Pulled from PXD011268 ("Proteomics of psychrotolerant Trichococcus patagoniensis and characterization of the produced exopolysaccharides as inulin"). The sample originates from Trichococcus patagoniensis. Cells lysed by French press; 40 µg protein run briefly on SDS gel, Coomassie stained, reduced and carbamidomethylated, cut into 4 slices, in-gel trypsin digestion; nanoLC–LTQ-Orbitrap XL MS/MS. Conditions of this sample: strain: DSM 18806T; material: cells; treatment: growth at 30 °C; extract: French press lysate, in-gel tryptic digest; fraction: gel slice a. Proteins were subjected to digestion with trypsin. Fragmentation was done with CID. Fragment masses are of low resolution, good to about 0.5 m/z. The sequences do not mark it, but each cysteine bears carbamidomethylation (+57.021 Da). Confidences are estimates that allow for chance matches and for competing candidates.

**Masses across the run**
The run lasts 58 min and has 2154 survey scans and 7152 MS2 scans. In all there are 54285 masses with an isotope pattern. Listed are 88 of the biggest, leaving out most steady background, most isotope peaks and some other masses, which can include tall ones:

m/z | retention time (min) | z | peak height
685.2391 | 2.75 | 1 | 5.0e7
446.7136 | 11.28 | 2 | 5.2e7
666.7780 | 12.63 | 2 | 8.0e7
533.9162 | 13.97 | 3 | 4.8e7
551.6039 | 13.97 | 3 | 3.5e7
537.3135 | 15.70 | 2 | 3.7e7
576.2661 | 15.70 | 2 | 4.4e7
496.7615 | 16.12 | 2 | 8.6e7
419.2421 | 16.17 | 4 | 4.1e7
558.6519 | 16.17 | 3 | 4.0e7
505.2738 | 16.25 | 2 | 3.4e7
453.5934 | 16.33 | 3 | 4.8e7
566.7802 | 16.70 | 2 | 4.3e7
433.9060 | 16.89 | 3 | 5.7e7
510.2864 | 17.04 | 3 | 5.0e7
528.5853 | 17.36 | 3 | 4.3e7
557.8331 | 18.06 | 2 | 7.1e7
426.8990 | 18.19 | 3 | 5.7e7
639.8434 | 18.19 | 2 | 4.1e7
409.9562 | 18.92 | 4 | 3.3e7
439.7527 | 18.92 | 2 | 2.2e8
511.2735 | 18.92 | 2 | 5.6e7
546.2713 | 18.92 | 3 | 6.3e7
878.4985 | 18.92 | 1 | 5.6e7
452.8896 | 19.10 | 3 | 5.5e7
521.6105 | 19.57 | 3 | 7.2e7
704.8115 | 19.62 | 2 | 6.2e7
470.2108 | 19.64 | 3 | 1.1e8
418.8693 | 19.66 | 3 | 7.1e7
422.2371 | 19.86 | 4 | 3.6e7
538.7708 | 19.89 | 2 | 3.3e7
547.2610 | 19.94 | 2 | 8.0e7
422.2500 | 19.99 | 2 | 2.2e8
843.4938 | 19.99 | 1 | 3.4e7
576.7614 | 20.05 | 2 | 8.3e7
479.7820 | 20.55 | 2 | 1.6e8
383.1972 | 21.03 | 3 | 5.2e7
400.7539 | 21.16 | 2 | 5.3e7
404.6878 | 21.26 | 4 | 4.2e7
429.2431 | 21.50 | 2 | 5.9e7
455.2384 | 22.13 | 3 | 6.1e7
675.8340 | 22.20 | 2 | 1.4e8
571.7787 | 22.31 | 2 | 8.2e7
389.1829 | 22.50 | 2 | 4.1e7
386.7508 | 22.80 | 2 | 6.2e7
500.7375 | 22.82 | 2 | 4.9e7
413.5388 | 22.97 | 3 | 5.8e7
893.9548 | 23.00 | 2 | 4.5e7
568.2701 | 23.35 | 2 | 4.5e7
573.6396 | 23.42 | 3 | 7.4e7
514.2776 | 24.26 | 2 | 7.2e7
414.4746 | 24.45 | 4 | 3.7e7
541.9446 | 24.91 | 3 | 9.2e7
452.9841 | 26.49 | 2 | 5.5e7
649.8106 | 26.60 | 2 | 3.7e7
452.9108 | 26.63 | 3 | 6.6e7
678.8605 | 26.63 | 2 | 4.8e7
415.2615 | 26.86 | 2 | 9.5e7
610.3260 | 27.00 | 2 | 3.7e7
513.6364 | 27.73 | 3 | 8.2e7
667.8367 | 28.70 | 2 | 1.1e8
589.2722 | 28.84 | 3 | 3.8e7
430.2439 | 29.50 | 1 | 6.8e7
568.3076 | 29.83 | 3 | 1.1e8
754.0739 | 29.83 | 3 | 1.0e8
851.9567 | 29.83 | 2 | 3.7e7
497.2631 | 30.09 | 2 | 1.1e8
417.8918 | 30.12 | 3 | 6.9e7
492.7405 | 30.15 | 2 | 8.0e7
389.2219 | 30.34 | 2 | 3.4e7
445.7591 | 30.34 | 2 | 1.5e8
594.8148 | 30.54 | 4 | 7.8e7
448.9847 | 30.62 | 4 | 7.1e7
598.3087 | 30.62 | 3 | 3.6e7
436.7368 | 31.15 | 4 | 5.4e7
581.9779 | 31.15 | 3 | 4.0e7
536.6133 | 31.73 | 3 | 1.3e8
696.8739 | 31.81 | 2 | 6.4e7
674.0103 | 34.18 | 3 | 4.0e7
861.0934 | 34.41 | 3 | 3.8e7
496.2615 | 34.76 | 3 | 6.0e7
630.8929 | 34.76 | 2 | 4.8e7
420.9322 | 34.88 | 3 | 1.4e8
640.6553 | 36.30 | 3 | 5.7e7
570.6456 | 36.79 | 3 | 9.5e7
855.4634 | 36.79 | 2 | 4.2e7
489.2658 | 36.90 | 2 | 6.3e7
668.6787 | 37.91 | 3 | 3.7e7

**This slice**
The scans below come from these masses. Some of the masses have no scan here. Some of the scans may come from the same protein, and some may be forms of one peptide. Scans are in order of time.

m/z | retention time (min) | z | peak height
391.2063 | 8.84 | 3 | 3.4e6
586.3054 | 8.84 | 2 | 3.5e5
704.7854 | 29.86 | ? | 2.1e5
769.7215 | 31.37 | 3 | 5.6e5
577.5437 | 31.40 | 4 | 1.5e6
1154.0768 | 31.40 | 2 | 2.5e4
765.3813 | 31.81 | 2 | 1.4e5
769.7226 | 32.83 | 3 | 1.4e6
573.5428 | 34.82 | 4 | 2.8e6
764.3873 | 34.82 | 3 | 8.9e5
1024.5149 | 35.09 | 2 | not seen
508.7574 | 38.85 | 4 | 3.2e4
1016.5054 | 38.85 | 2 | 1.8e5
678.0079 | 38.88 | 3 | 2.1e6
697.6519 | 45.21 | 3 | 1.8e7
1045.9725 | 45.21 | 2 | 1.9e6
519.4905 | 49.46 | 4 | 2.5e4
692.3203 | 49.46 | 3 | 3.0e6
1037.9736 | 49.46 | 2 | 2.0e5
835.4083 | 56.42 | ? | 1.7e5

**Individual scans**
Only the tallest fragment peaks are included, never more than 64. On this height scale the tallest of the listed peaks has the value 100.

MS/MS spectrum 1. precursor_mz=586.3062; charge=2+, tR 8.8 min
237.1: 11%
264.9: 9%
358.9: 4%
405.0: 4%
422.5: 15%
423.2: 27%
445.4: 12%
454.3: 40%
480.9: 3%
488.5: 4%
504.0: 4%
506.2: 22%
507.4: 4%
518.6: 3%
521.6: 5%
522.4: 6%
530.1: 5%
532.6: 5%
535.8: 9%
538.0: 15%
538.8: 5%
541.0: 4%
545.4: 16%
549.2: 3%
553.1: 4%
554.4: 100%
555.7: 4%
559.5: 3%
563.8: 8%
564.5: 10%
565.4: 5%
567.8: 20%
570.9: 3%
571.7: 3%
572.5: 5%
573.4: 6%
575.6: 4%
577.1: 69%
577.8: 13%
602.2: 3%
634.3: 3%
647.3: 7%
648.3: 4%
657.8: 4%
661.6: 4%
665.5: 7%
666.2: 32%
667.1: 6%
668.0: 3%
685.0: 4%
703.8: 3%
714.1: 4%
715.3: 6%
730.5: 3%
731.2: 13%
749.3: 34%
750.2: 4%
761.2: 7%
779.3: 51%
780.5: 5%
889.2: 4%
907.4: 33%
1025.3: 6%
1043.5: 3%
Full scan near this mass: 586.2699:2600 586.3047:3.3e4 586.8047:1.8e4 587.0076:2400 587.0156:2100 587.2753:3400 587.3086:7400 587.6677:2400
Ions assigned: {"y(3)": 423.2, "y(4)": 538.0, "y(5)": 666.2, "y(6)": 779.3, "y(7)": 907.4, "y(7)^2": 454.3, "y(8)^2": 535.8, "b(2)": 264.9, "b(4)": 506.2, "b(5)": 634.3, "b(6)": 749.3, "b(8)": 1025.3, "y(3)-H2O": 405.0, "y(6)-H2O": 761.2, "y(7)-H2O^2": 445.4, "b(6)-H2O": 731.2, "a(2)": 237.1, "prec-H2O^2": 577.1, "y(5)+i": 667.1, "b(6)+i": 750.2, "y(6)+i": 780.5}
Hits:
- TYKIKDM(+15.99)EK (prob. 0.99)
From: Aldehyde-alcohol dehydrogenase (C8U37_1337, A0A2T5I843)

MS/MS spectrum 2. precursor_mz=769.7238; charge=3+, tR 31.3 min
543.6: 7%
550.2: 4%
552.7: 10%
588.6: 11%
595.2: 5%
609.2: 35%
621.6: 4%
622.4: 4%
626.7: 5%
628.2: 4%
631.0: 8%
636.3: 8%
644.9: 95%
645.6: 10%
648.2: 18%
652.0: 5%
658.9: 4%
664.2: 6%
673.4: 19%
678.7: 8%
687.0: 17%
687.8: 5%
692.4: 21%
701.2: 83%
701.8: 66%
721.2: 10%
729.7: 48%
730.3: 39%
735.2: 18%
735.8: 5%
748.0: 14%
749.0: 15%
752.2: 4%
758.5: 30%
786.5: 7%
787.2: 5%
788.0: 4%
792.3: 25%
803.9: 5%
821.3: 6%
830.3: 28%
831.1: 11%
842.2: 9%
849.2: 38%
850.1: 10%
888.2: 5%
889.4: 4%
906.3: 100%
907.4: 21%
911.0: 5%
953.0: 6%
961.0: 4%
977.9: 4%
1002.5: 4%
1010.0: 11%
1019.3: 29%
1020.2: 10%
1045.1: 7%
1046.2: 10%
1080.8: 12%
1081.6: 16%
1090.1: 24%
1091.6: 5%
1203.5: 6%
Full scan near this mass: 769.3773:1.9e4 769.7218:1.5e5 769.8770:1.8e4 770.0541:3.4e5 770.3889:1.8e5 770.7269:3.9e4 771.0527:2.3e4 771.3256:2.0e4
Ions assigned: {"y(6)": 648.2, "y(7)": 735.2, "y(8)": 792.3, "y(9)": 849.2, "y(10)": 906.3, "y(11)": 1019.3, "y(13)": 1203.5, "y(14)^2": 658.9, "b(4)": 550.2, "b(9)^2": 552.7, "b(10)^2": 609.2, "b(11)^2": 644.9, "b(12)^2": 701.2, "b(13)^2": 729.7, "b(14)^2": 758.5, "b(16)^2": 830.3, "b(19)^2": 1010.0, "b(21)^2": 1080.8, "y(10)-H2O": 888.2, "b(12)-H2O^2": 692.4, "y(9)+i": 850.1, "y(10)+i": 907.4, "y(11)+i": 1020.2}
Hits:
- MRDFKPDTIIAIGGGSPM(+15.99)DAAK (prob. 0.99)
From: Aldehyde-alcohol dehydrogenase (C8U37_1337, A0A2T5I843)

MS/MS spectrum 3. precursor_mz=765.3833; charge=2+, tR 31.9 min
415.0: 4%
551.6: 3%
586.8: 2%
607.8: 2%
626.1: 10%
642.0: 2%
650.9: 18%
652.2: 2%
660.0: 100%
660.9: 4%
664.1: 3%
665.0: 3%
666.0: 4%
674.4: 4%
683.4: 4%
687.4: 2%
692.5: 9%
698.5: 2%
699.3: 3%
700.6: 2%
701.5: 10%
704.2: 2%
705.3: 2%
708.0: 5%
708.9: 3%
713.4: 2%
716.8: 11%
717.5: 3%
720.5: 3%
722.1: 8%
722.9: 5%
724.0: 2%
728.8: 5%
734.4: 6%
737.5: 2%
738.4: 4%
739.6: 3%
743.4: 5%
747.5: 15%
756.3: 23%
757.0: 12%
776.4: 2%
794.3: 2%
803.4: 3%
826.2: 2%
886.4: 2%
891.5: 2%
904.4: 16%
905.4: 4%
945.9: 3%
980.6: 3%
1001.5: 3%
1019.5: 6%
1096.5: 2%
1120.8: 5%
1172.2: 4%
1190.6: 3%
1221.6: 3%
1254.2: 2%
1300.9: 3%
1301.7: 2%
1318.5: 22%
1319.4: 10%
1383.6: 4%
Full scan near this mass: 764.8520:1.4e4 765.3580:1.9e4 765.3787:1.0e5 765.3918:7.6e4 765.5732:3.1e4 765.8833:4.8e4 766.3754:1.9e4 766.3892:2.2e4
Ions assigned: {"y(6)": 704.2, "y(7)": 803.4, "y(8)": 904.4, "y(9)": 1019.5, "y(11)": 1221.6, "y(12)": 1318.5, "y(12)^2": 660.0, "y(13)^2": 716.8, "b(6)": 626.1, "b(8)": 826.2, "b(10)": 1096.5, "b(13)": 1383.6, "b(13)^2": 692.5, "y(8)-H2O": 886.4, "y(9)-H2O": 1001.5, "y(12)-H2O^2": 650.9, "a(7)": 699.3, "prec-H2O^2": 756.3, "y(8)+i": 905.4, "y(12)+i": 1319.4}
Hits:
- PNPTTDTVNRGTEK (prob. 0.99)
From: Aldehyde-alcohol dehydrogenase (C8U37_1337, A0A2T5I843)

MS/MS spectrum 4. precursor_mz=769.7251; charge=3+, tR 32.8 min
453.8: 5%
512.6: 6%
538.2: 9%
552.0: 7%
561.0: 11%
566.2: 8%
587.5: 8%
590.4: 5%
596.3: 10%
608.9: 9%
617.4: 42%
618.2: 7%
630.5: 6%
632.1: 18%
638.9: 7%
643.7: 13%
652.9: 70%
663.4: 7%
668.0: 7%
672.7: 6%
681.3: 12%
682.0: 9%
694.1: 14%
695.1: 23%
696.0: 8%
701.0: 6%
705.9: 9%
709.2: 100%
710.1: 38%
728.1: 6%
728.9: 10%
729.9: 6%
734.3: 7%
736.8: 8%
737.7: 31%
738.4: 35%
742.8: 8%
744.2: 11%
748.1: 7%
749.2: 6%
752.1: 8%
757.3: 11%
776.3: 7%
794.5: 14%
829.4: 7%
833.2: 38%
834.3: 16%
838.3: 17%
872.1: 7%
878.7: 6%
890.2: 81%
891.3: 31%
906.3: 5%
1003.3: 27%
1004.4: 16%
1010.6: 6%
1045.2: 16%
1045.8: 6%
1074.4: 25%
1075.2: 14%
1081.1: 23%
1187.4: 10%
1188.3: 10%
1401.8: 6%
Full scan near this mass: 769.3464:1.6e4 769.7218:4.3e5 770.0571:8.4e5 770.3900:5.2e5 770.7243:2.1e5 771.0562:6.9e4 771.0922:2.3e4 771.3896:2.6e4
Ions assigned: {"y(6)": 632.1, "y(8)": 776.3, "y(9)": 833.2, "y(10)": 890.2, "y(11)": 1003.3, "y(12)": 1074.4, "y(13)": 1187.4, "b(4)": 566.2, "b(5)": 694.1, "b(7)": 906.3, "b(10)^2": 617.4, "b(11)^2": 652.9, "b(12)^2": 709.2, "b(13)^2": 738.4, "b(16)^2": 838.3, "b(20)^2": 1045.2, "b(21)^2": 1081.1, "b(11)-H2O^2": 643.7, "b(13)-H2O^2": 728.9, "b(14)-H2O^2": 757.3, "b(16)-H2O^2": 829.4, "y(12)^2 or a(4)": 538.2, "y(9)+i": 834.3, "y(10)+i": 891.3, "y(11)+i": 1004.4, "y(12)+i": 1075.2}
Hits:
- M(+15.99)RDFKPDTIIAIGGGSPMDAAK (prob. 0.99)
From: Aldehyde-alcohol dehydrogenase (C8U37_1337, A0A2T5I843)

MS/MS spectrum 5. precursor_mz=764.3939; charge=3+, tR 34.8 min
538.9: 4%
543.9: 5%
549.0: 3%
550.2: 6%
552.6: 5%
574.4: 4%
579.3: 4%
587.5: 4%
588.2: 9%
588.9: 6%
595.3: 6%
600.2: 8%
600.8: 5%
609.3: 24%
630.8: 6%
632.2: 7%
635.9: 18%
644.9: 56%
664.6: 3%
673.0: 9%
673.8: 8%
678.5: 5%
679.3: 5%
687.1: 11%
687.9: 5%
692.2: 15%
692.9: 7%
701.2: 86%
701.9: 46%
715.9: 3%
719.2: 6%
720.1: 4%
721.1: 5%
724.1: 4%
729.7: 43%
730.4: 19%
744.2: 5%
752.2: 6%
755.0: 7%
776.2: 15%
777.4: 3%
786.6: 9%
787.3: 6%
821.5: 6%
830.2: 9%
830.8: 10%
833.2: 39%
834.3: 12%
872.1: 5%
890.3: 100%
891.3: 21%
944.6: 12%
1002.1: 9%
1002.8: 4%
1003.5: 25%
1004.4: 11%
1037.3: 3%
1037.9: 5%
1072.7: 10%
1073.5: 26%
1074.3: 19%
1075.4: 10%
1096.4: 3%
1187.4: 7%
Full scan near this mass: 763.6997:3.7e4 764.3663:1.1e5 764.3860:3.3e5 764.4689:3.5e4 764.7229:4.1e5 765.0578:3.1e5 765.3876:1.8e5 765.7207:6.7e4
Relative to scan 2, this peptide measures about 15.99 Da lighter. The peaks in common include scan 2's b(4), b(10)^2, b(11)^2 and b(13)^2. Moved by the same mass: that scan's y(6) to 632.2, y(7) to 719.2, y(8) to 776.2, y(9) to 833.2, y(11) to 1003.5.
Ions assigned: {"y(6)": 632.2, "y(7)": 719.2, "y(8)": 776.2, "y(9)": 833.2, "y(11)": 1003.5, "b(4)": 550.2, "b(10)^2": 609.3, "b(11)^2": 644.9, "b(13)^2": 729.7, "b(15)^2": 786.6, "b(16)^2": 830.8, "b(18)^2": 944.6, "b(11)-H2O^2": 635.9, "y(15)^2 or b(12)^2": 701.2, "y(10) or b(7)": 890.3, "b(19)^2 or y(20)^2": 1002.1, "y(7)+i": 720.1, "y(8)+i": 777.4, "y(9)+i": 834.3, "y(11)+i": 1004.4}
Hits:
- MRDFKPDTIIAIGGGSPMDAAK (prob. 0.99)
From: Aldehyde-alcohol dehydrogenase (C8U37_1337, A0A2T5I843)

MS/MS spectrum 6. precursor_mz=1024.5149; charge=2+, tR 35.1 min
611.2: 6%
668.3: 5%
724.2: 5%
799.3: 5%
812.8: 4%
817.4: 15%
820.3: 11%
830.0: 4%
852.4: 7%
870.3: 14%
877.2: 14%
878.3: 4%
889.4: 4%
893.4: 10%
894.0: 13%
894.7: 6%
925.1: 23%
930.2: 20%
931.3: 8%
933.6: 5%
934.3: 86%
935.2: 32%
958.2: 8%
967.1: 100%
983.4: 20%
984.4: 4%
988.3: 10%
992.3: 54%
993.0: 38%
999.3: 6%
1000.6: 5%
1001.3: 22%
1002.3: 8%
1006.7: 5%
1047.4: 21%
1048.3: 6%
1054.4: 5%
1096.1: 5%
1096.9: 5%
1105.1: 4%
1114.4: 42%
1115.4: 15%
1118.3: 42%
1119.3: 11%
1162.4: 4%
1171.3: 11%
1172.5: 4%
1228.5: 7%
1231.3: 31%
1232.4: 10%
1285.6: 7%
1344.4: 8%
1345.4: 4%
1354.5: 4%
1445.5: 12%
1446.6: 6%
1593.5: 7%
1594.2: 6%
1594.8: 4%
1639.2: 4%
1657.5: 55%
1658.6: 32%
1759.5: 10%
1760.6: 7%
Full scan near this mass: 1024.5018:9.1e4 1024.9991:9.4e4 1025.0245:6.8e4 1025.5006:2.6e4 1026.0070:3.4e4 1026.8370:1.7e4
Ions assigned: {"y(8)": 820.3, "y(9)": 877.2, "y(10)": 934.3, "y(11)": 1047.4, "y(12)": 1118.3, "y(13)": 1231.3, "y(14)": 1344.4, "y(15)": 1445.5, "y(17)": 1657.5, "y(18)^2": 893.4, "y(19)^2": 967.1, "b(7)": 817.4, "b(8)": 930.2, "b(9)": 1001.3, "b(10)": 1114.4, "b(11)": 1171.3, "b(12)": 1228.5, "b(13)": 1285.6, "b(17)": 1759.5, "b(7)-H2O": 799.3, "b(9)-H2O": 983.4, "y(9)+i": 878.3, "b(8)+i": 931.3, "y(10)+i": 935.2, "b(9)+i": 1002.3, "y(11)+i": 1048.3, "b(10)+i": 1115.4, "y(12)+i": 1119.3, "b(11)+i": 1172.5, "y(13)+i": 1232.4, "y(14)+i": 1345.4, "y(15)+i": 1446.6, "y(17)+i": 1658.6, "b(17)+i": 1760.6}
Hits:
- DFKPDTIIAIGGGS(+27.99)PM(+15.99)DAAK (prob. 0.80)
From: Aldehyde-alcohol dehydrogenase (C8U37_1337, A0A2T5I843), if the peptide is right

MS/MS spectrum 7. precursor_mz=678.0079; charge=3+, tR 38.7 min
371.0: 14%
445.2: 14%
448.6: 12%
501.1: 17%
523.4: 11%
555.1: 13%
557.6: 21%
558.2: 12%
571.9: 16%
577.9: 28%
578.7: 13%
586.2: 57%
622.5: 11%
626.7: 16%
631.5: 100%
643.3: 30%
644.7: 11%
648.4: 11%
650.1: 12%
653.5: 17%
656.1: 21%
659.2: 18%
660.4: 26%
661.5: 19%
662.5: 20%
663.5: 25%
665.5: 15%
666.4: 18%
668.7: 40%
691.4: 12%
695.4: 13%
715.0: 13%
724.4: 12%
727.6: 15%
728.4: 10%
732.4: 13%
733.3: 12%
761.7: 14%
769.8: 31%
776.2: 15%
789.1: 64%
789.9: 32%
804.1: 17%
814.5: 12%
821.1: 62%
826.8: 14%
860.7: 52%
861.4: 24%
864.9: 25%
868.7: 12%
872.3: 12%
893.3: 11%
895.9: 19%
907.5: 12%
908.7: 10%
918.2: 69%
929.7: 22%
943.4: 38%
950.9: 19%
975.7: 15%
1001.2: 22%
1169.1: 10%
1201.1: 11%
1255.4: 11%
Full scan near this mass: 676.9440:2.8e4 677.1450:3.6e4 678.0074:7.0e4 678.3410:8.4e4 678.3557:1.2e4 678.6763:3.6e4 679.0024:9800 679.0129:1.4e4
Ions assigned: {"y(8)": 804.1, "y(9)": 861.4, "y(10)": 918.2, "y(17)^2": 821.1, "b(9)": 1001.2, "b(9)^2": 501.1, "b(10)^2": 557.6, "b(11)^2": 586.2, "b(13)^2": 643.3, "b(17)^2": 872.3, "b(19)^2": 943.4}
Hits:
- DFKPDTIIAIGGGS(+27.99)PMDAAK (prob. 0.55)
From: Aldehyde-alcohol dehydrogenase (C8U37_1337, A0A2T5I843), if the peptide is right

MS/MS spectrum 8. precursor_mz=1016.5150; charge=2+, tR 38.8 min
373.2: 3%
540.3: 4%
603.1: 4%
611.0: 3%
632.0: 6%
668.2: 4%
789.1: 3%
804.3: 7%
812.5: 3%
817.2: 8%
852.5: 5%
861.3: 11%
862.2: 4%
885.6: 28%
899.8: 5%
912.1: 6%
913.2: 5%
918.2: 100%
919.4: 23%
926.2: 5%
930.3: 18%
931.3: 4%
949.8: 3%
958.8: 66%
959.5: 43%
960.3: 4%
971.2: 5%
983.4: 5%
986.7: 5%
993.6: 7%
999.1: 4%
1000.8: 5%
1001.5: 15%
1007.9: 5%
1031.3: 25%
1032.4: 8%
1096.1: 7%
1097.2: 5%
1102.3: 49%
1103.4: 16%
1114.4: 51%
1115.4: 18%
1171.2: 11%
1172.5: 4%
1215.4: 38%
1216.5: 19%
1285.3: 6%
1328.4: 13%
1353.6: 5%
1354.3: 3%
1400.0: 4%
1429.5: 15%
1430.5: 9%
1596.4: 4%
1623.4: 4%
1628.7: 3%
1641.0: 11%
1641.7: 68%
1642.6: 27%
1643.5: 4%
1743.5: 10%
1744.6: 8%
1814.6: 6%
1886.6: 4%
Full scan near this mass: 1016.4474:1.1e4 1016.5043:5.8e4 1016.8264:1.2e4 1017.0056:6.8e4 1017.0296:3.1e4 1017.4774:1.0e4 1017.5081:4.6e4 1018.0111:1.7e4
Ions assigned: {"y(6)": 632.0, "y(8)": 804.3, "y(9)": 861.3, "y(10)": 918.2, "y(11)": 1031.3, "y(12)": 1102.3, "y(13)": 1215.4, "y(14)": 1328.4, "y(15)": 1429.5, "y(17)": 1641.7, "y(18)^2": 885.6, "y(19)^2": 958.8, "b(5)": 603.1, "b(7)": 817.2, "b(8)": 930.3, "b(9)": 1001.5, "b(10)": 1114.4, "b(16)": 1628.7, "b(17)": 1743.5, "b(18)": 1814.6, "y(19)-H2O^2": 949.8, "b(8)-H2O": 912.1, "b(9)-H2O": 983.4, "y(9)+i": 862.2, "y(10)+i": 919.4, "b(8)+i": 931.3, "y(11)+i": 1032.4, "y(12)+i": 1103.4, "b(10)+i": 1115.4, "y(13)+i": 1216.5, "y(15)+i": 1430.5, "y(17)+i": 1642.6, "b(17)+i": 1744.6}
Hits:
- DFKPDTIIAIGGGS(+27.99)PMDAAK (prob. 0.85)
From: Aldehyde-alcohol dehydrogenase (C8U37_1337, A0A2T5I843)

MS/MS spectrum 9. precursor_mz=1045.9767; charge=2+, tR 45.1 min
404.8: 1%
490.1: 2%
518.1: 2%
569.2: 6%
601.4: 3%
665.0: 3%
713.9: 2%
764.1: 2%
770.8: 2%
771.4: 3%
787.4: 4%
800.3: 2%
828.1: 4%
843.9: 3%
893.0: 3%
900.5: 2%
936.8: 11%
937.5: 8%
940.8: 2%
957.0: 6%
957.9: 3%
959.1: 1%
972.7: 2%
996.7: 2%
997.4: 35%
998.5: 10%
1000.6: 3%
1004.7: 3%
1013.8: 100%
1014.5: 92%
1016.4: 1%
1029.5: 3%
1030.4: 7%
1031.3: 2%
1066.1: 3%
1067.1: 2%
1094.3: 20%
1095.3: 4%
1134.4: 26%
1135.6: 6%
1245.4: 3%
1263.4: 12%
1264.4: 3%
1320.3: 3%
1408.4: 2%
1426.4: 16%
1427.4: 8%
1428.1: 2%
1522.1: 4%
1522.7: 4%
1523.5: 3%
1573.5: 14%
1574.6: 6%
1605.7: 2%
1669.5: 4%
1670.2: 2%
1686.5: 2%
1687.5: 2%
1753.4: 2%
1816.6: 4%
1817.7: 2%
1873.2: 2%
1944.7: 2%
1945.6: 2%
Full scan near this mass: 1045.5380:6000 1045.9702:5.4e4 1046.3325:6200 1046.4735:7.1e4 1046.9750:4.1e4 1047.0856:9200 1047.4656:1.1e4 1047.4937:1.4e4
Ions assigned: {"y(5)": 569.2, "y(7)": 771.4, "y(9)": 997.4, "y(10)": 1134.4, "y(11)": 1263.4, "y(12)": 1426.4, "y(13)": 1573.5, "y(13)^2": 787.4, "y(14)^2": 843.9, "y(15)^2": 936.8, "b(5)": 665.0, "b(6)": 828.1, "b(7)": 957.0, "b(8)": 1094.3, "b(10)": 1320.3, "b(13)": 1669.5, "b(14)": 1816.6, "b(16)": 1944.7, "b(16)^2": 972.7, "y(11)-H2O": 1245.4, "y(12)-H2O": 1408.4, "b(7)+i": 957.9, "y(9)+i": 998.5, "b(8)+i": 1095.3, "y(10)+i": 1135.6, "y(11)+i": 1264.4, "y(12)+i": 1427.4, "y(13)+i": 1574.6, "b(14)+i": 1817.7, "b(16)+i": 1945.6}
Hits:
- AM(+15.99)WLFYEHPESDFFGAK (prob. 0.99)
From: Aldehyde-alcohol dehydrogenase (C8U37_1337, A0A2T5I843)

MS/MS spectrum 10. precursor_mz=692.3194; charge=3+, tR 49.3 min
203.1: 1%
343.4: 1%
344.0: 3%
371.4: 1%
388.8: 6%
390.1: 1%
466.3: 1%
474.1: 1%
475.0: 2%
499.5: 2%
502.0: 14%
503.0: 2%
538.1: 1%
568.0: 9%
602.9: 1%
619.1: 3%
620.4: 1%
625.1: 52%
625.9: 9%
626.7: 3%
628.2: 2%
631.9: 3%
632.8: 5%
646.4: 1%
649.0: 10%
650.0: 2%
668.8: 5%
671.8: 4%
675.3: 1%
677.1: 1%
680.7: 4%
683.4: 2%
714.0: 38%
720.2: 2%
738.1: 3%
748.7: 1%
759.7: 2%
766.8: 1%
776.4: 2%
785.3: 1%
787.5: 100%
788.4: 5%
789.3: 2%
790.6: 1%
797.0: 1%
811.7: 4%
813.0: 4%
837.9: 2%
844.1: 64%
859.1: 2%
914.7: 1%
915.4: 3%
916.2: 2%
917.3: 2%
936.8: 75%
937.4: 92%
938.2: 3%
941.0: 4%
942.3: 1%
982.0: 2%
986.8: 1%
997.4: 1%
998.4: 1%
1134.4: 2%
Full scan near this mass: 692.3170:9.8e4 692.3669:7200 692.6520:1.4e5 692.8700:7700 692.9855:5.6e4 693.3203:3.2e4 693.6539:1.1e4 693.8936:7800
Compared with scan 9, this peptide measures about 16.00 Da lighter. Recurring here: scan 9's y(13)^2 and y(14)^2. Moved by the same mass: that scan's b(5) to 649.0, b(7) to 941.0.
Ions assigned: {"y(10)^2": 568.0, "y(12)^2": 714.0, "y(13)^2": 787.5, "y(14)^2": 844.1, "y(15)^2": 937.4, "y(15)^3": 625.1, "b(3)": 388.8, "b(4)": 502.0, "b(5)": 649.0, "b(7)": 941.0, "b(4)+i": 503.0, "b(5)+i": 650.0}
Hits:
- AMWLFYEHPESDFFGAK (prob. 0.90)
From: Aldehyde-alcohol dehydrogenase (C8U37_1337, A0A2T5I843)

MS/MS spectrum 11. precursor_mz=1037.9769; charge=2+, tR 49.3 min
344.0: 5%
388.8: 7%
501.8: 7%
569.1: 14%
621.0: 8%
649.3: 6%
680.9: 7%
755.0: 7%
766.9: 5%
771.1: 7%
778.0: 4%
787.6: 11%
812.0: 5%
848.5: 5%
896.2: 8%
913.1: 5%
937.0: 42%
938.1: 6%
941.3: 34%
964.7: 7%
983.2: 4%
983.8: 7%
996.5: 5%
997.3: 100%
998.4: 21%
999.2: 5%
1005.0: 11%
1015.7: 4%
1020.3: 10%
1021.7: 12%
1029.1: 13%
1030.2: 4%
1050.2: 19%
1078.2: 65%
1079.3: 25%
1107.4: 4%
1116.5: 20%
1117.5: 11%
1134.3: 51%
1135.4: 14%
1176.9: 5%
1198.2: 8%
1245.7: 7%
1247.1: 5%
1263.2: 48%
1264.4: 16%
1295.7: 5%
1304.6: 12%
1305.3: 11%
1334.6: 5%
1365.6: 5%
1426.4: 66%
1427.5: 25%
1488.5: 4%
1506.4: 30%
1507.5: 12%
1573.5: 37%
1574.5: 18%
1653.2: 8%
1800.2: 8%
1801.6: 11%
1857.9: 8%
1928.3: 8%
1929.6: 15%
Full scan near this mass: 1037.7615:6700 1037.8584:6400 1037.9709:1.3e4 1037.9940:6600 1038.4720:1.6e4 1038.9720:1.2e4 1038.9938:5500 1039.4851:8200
The same neutral mass as scan 10, at another charge and at about the same time. Recurring here: scan 10's b(3), b(5), b(7), y(13)^2 and y(15)^2.
Ions assigned: {"y(5)": 569.1, "y(7)": 771.1, "y(9)": 997.3, "y(10)": 1134.3, "y(11)": 1263.2, "y(12)": 1426.4, "y(13)": 1573.5, "y(13)^2": 787.6, "y(15)^2": 937.0, "b(3)": 388.8, "b(5)": 649.3, "b(7)": 941.3, "b(8)": 1078.2, "b(12)": 1506.4, "b(16)^2": 964.7, "b(12)-H2O": 1488.5, "a(7)": 913.1, "a(8)": 1050.2, "y(9)+i": 998.4, "b(8)+i": 1079.3, "y(10)+i": 1135.4, "y(11)+i": 1264.4, "y(12)+i": 1427.5, "b(12)+i": 1507.5, "y(13)+i": 1574.5}
Hits:
- AMWLFYEHPESDFFGAK (prob. 0.99)
From: Aldehyde-alcohol dehydrogenase (C8U37_1337, A0A2T5I843)

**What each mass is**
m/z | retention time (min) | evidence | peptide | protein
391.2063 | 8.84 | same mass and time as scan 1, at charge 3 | TYKIKDM(+15.99)EK | Aldehyde-alcohol dehydrogenase (A0A2T5I843)
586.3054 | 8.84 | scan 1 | TYKIKDM(+15.99)EK | Aldehyde-alcohol dehydrogenase (A0A2T5I843)
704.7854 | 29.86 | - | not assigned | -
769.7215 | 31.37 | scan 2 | MRDFKPDTIIAIGGGSPM(+15.99)DAAK | Aldehyde-alcohol dehydrogenase (A0A2T5I843)
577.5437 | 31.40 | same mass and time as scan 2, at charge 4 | MRDFKPDTIIAIGGGSPM(+15.99)DAAK | Aldehyde-alcohol dehydrogenase (A0A2T5I843)
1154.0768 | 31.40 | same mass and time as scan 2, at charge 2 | MRDFKPDTIIAIGGGSPM(+15.99)DAAK | Aldehyde-alcohol dehydrogenase (A0A2T5I843)
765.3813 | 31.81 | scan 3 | PNPTTDTVNRGTEK | Aldehyde-alcohol dehydrogenase (A0A2T5I843)
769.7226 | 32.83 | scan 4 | M(+15.99)RDFKPDTIIAIGGGSPMDAAK | Aldehyde-alcohol dehydrogenase (A0A2T5I843)
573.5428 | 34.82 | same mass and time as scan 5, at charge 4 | MRDFKPDTIIAIGGGSPMDAAK | Aldehyde-alcohol dehydrogenase (A0A2T5I843)
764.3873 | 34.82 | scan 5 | MRDFKPDTIIAIGGGSPMDAAK | Aldehyde-alcohol dehydrogenase (A0A2T5I843)
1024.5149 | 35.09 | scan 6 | DFKPDTIIAIGGGS(+27.99)PM(+15.99)DAAK (uncertain) | Aldehyde-alcohol dehydrogenase (A0A2T5I843), if the peptide is right
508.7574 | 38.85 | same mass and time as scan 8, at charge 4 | DFKPDTIIAIGGGS(+27.99)PMDAAK | Aldehyde-alcohol dehydrogenase (A0A2T5I843)
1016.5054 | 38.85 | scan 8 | DFKPDTIIAIGGGS(+27.99)PMDAAK | Aldehyde-alcohol dehydrogenase (A0A2T5I843)
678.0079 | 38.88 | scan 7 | DFKPDTIIAIGGGS(+27.99)PMDAAK (uncertain) | Aldehyde-alcohol dehydrogenase (A0A2T5I843), if the peptide is right
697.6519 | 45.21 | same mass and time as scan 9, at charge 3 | AM(+15.99)WLFYEHPESDFFGAK | Aldehyde-alcohol dehydrogenase (A0A2T5I843)
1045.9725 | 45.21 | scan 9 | AM(+15.99)WLFYEHPESDFFGAK | Aldehyde-alcohol dehydrogenase (A0A2T5I843)
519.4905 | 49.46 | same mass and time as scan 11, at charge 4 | AMWLFYEHPESDFFGAK | Aldehyde-alcohol dehydrogenase (A0A2T5I843)
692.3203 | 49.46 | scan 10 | AMWLFYEHPESDFFGAK | Aldehyde-alcohol dehydrogenase (A0A2T5I843)
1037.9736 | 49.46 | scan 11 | AMWLFYEHPESDFFGAK | Aldehyde-alcohol dehydrogenase (A0A2T5I843)
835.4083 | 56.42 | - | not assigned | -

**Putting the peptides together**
- Scans 1, 2, 3, 4, 5, 8, 9, 10 and 11: 5 peptides of Aldehyde-alcohol dehydrogenase (C8U37_1337, A0A2T5I843). These scans cover residues 527-579 and 589-597 of its 867 residues. Scans 6 and 7 may belong here too.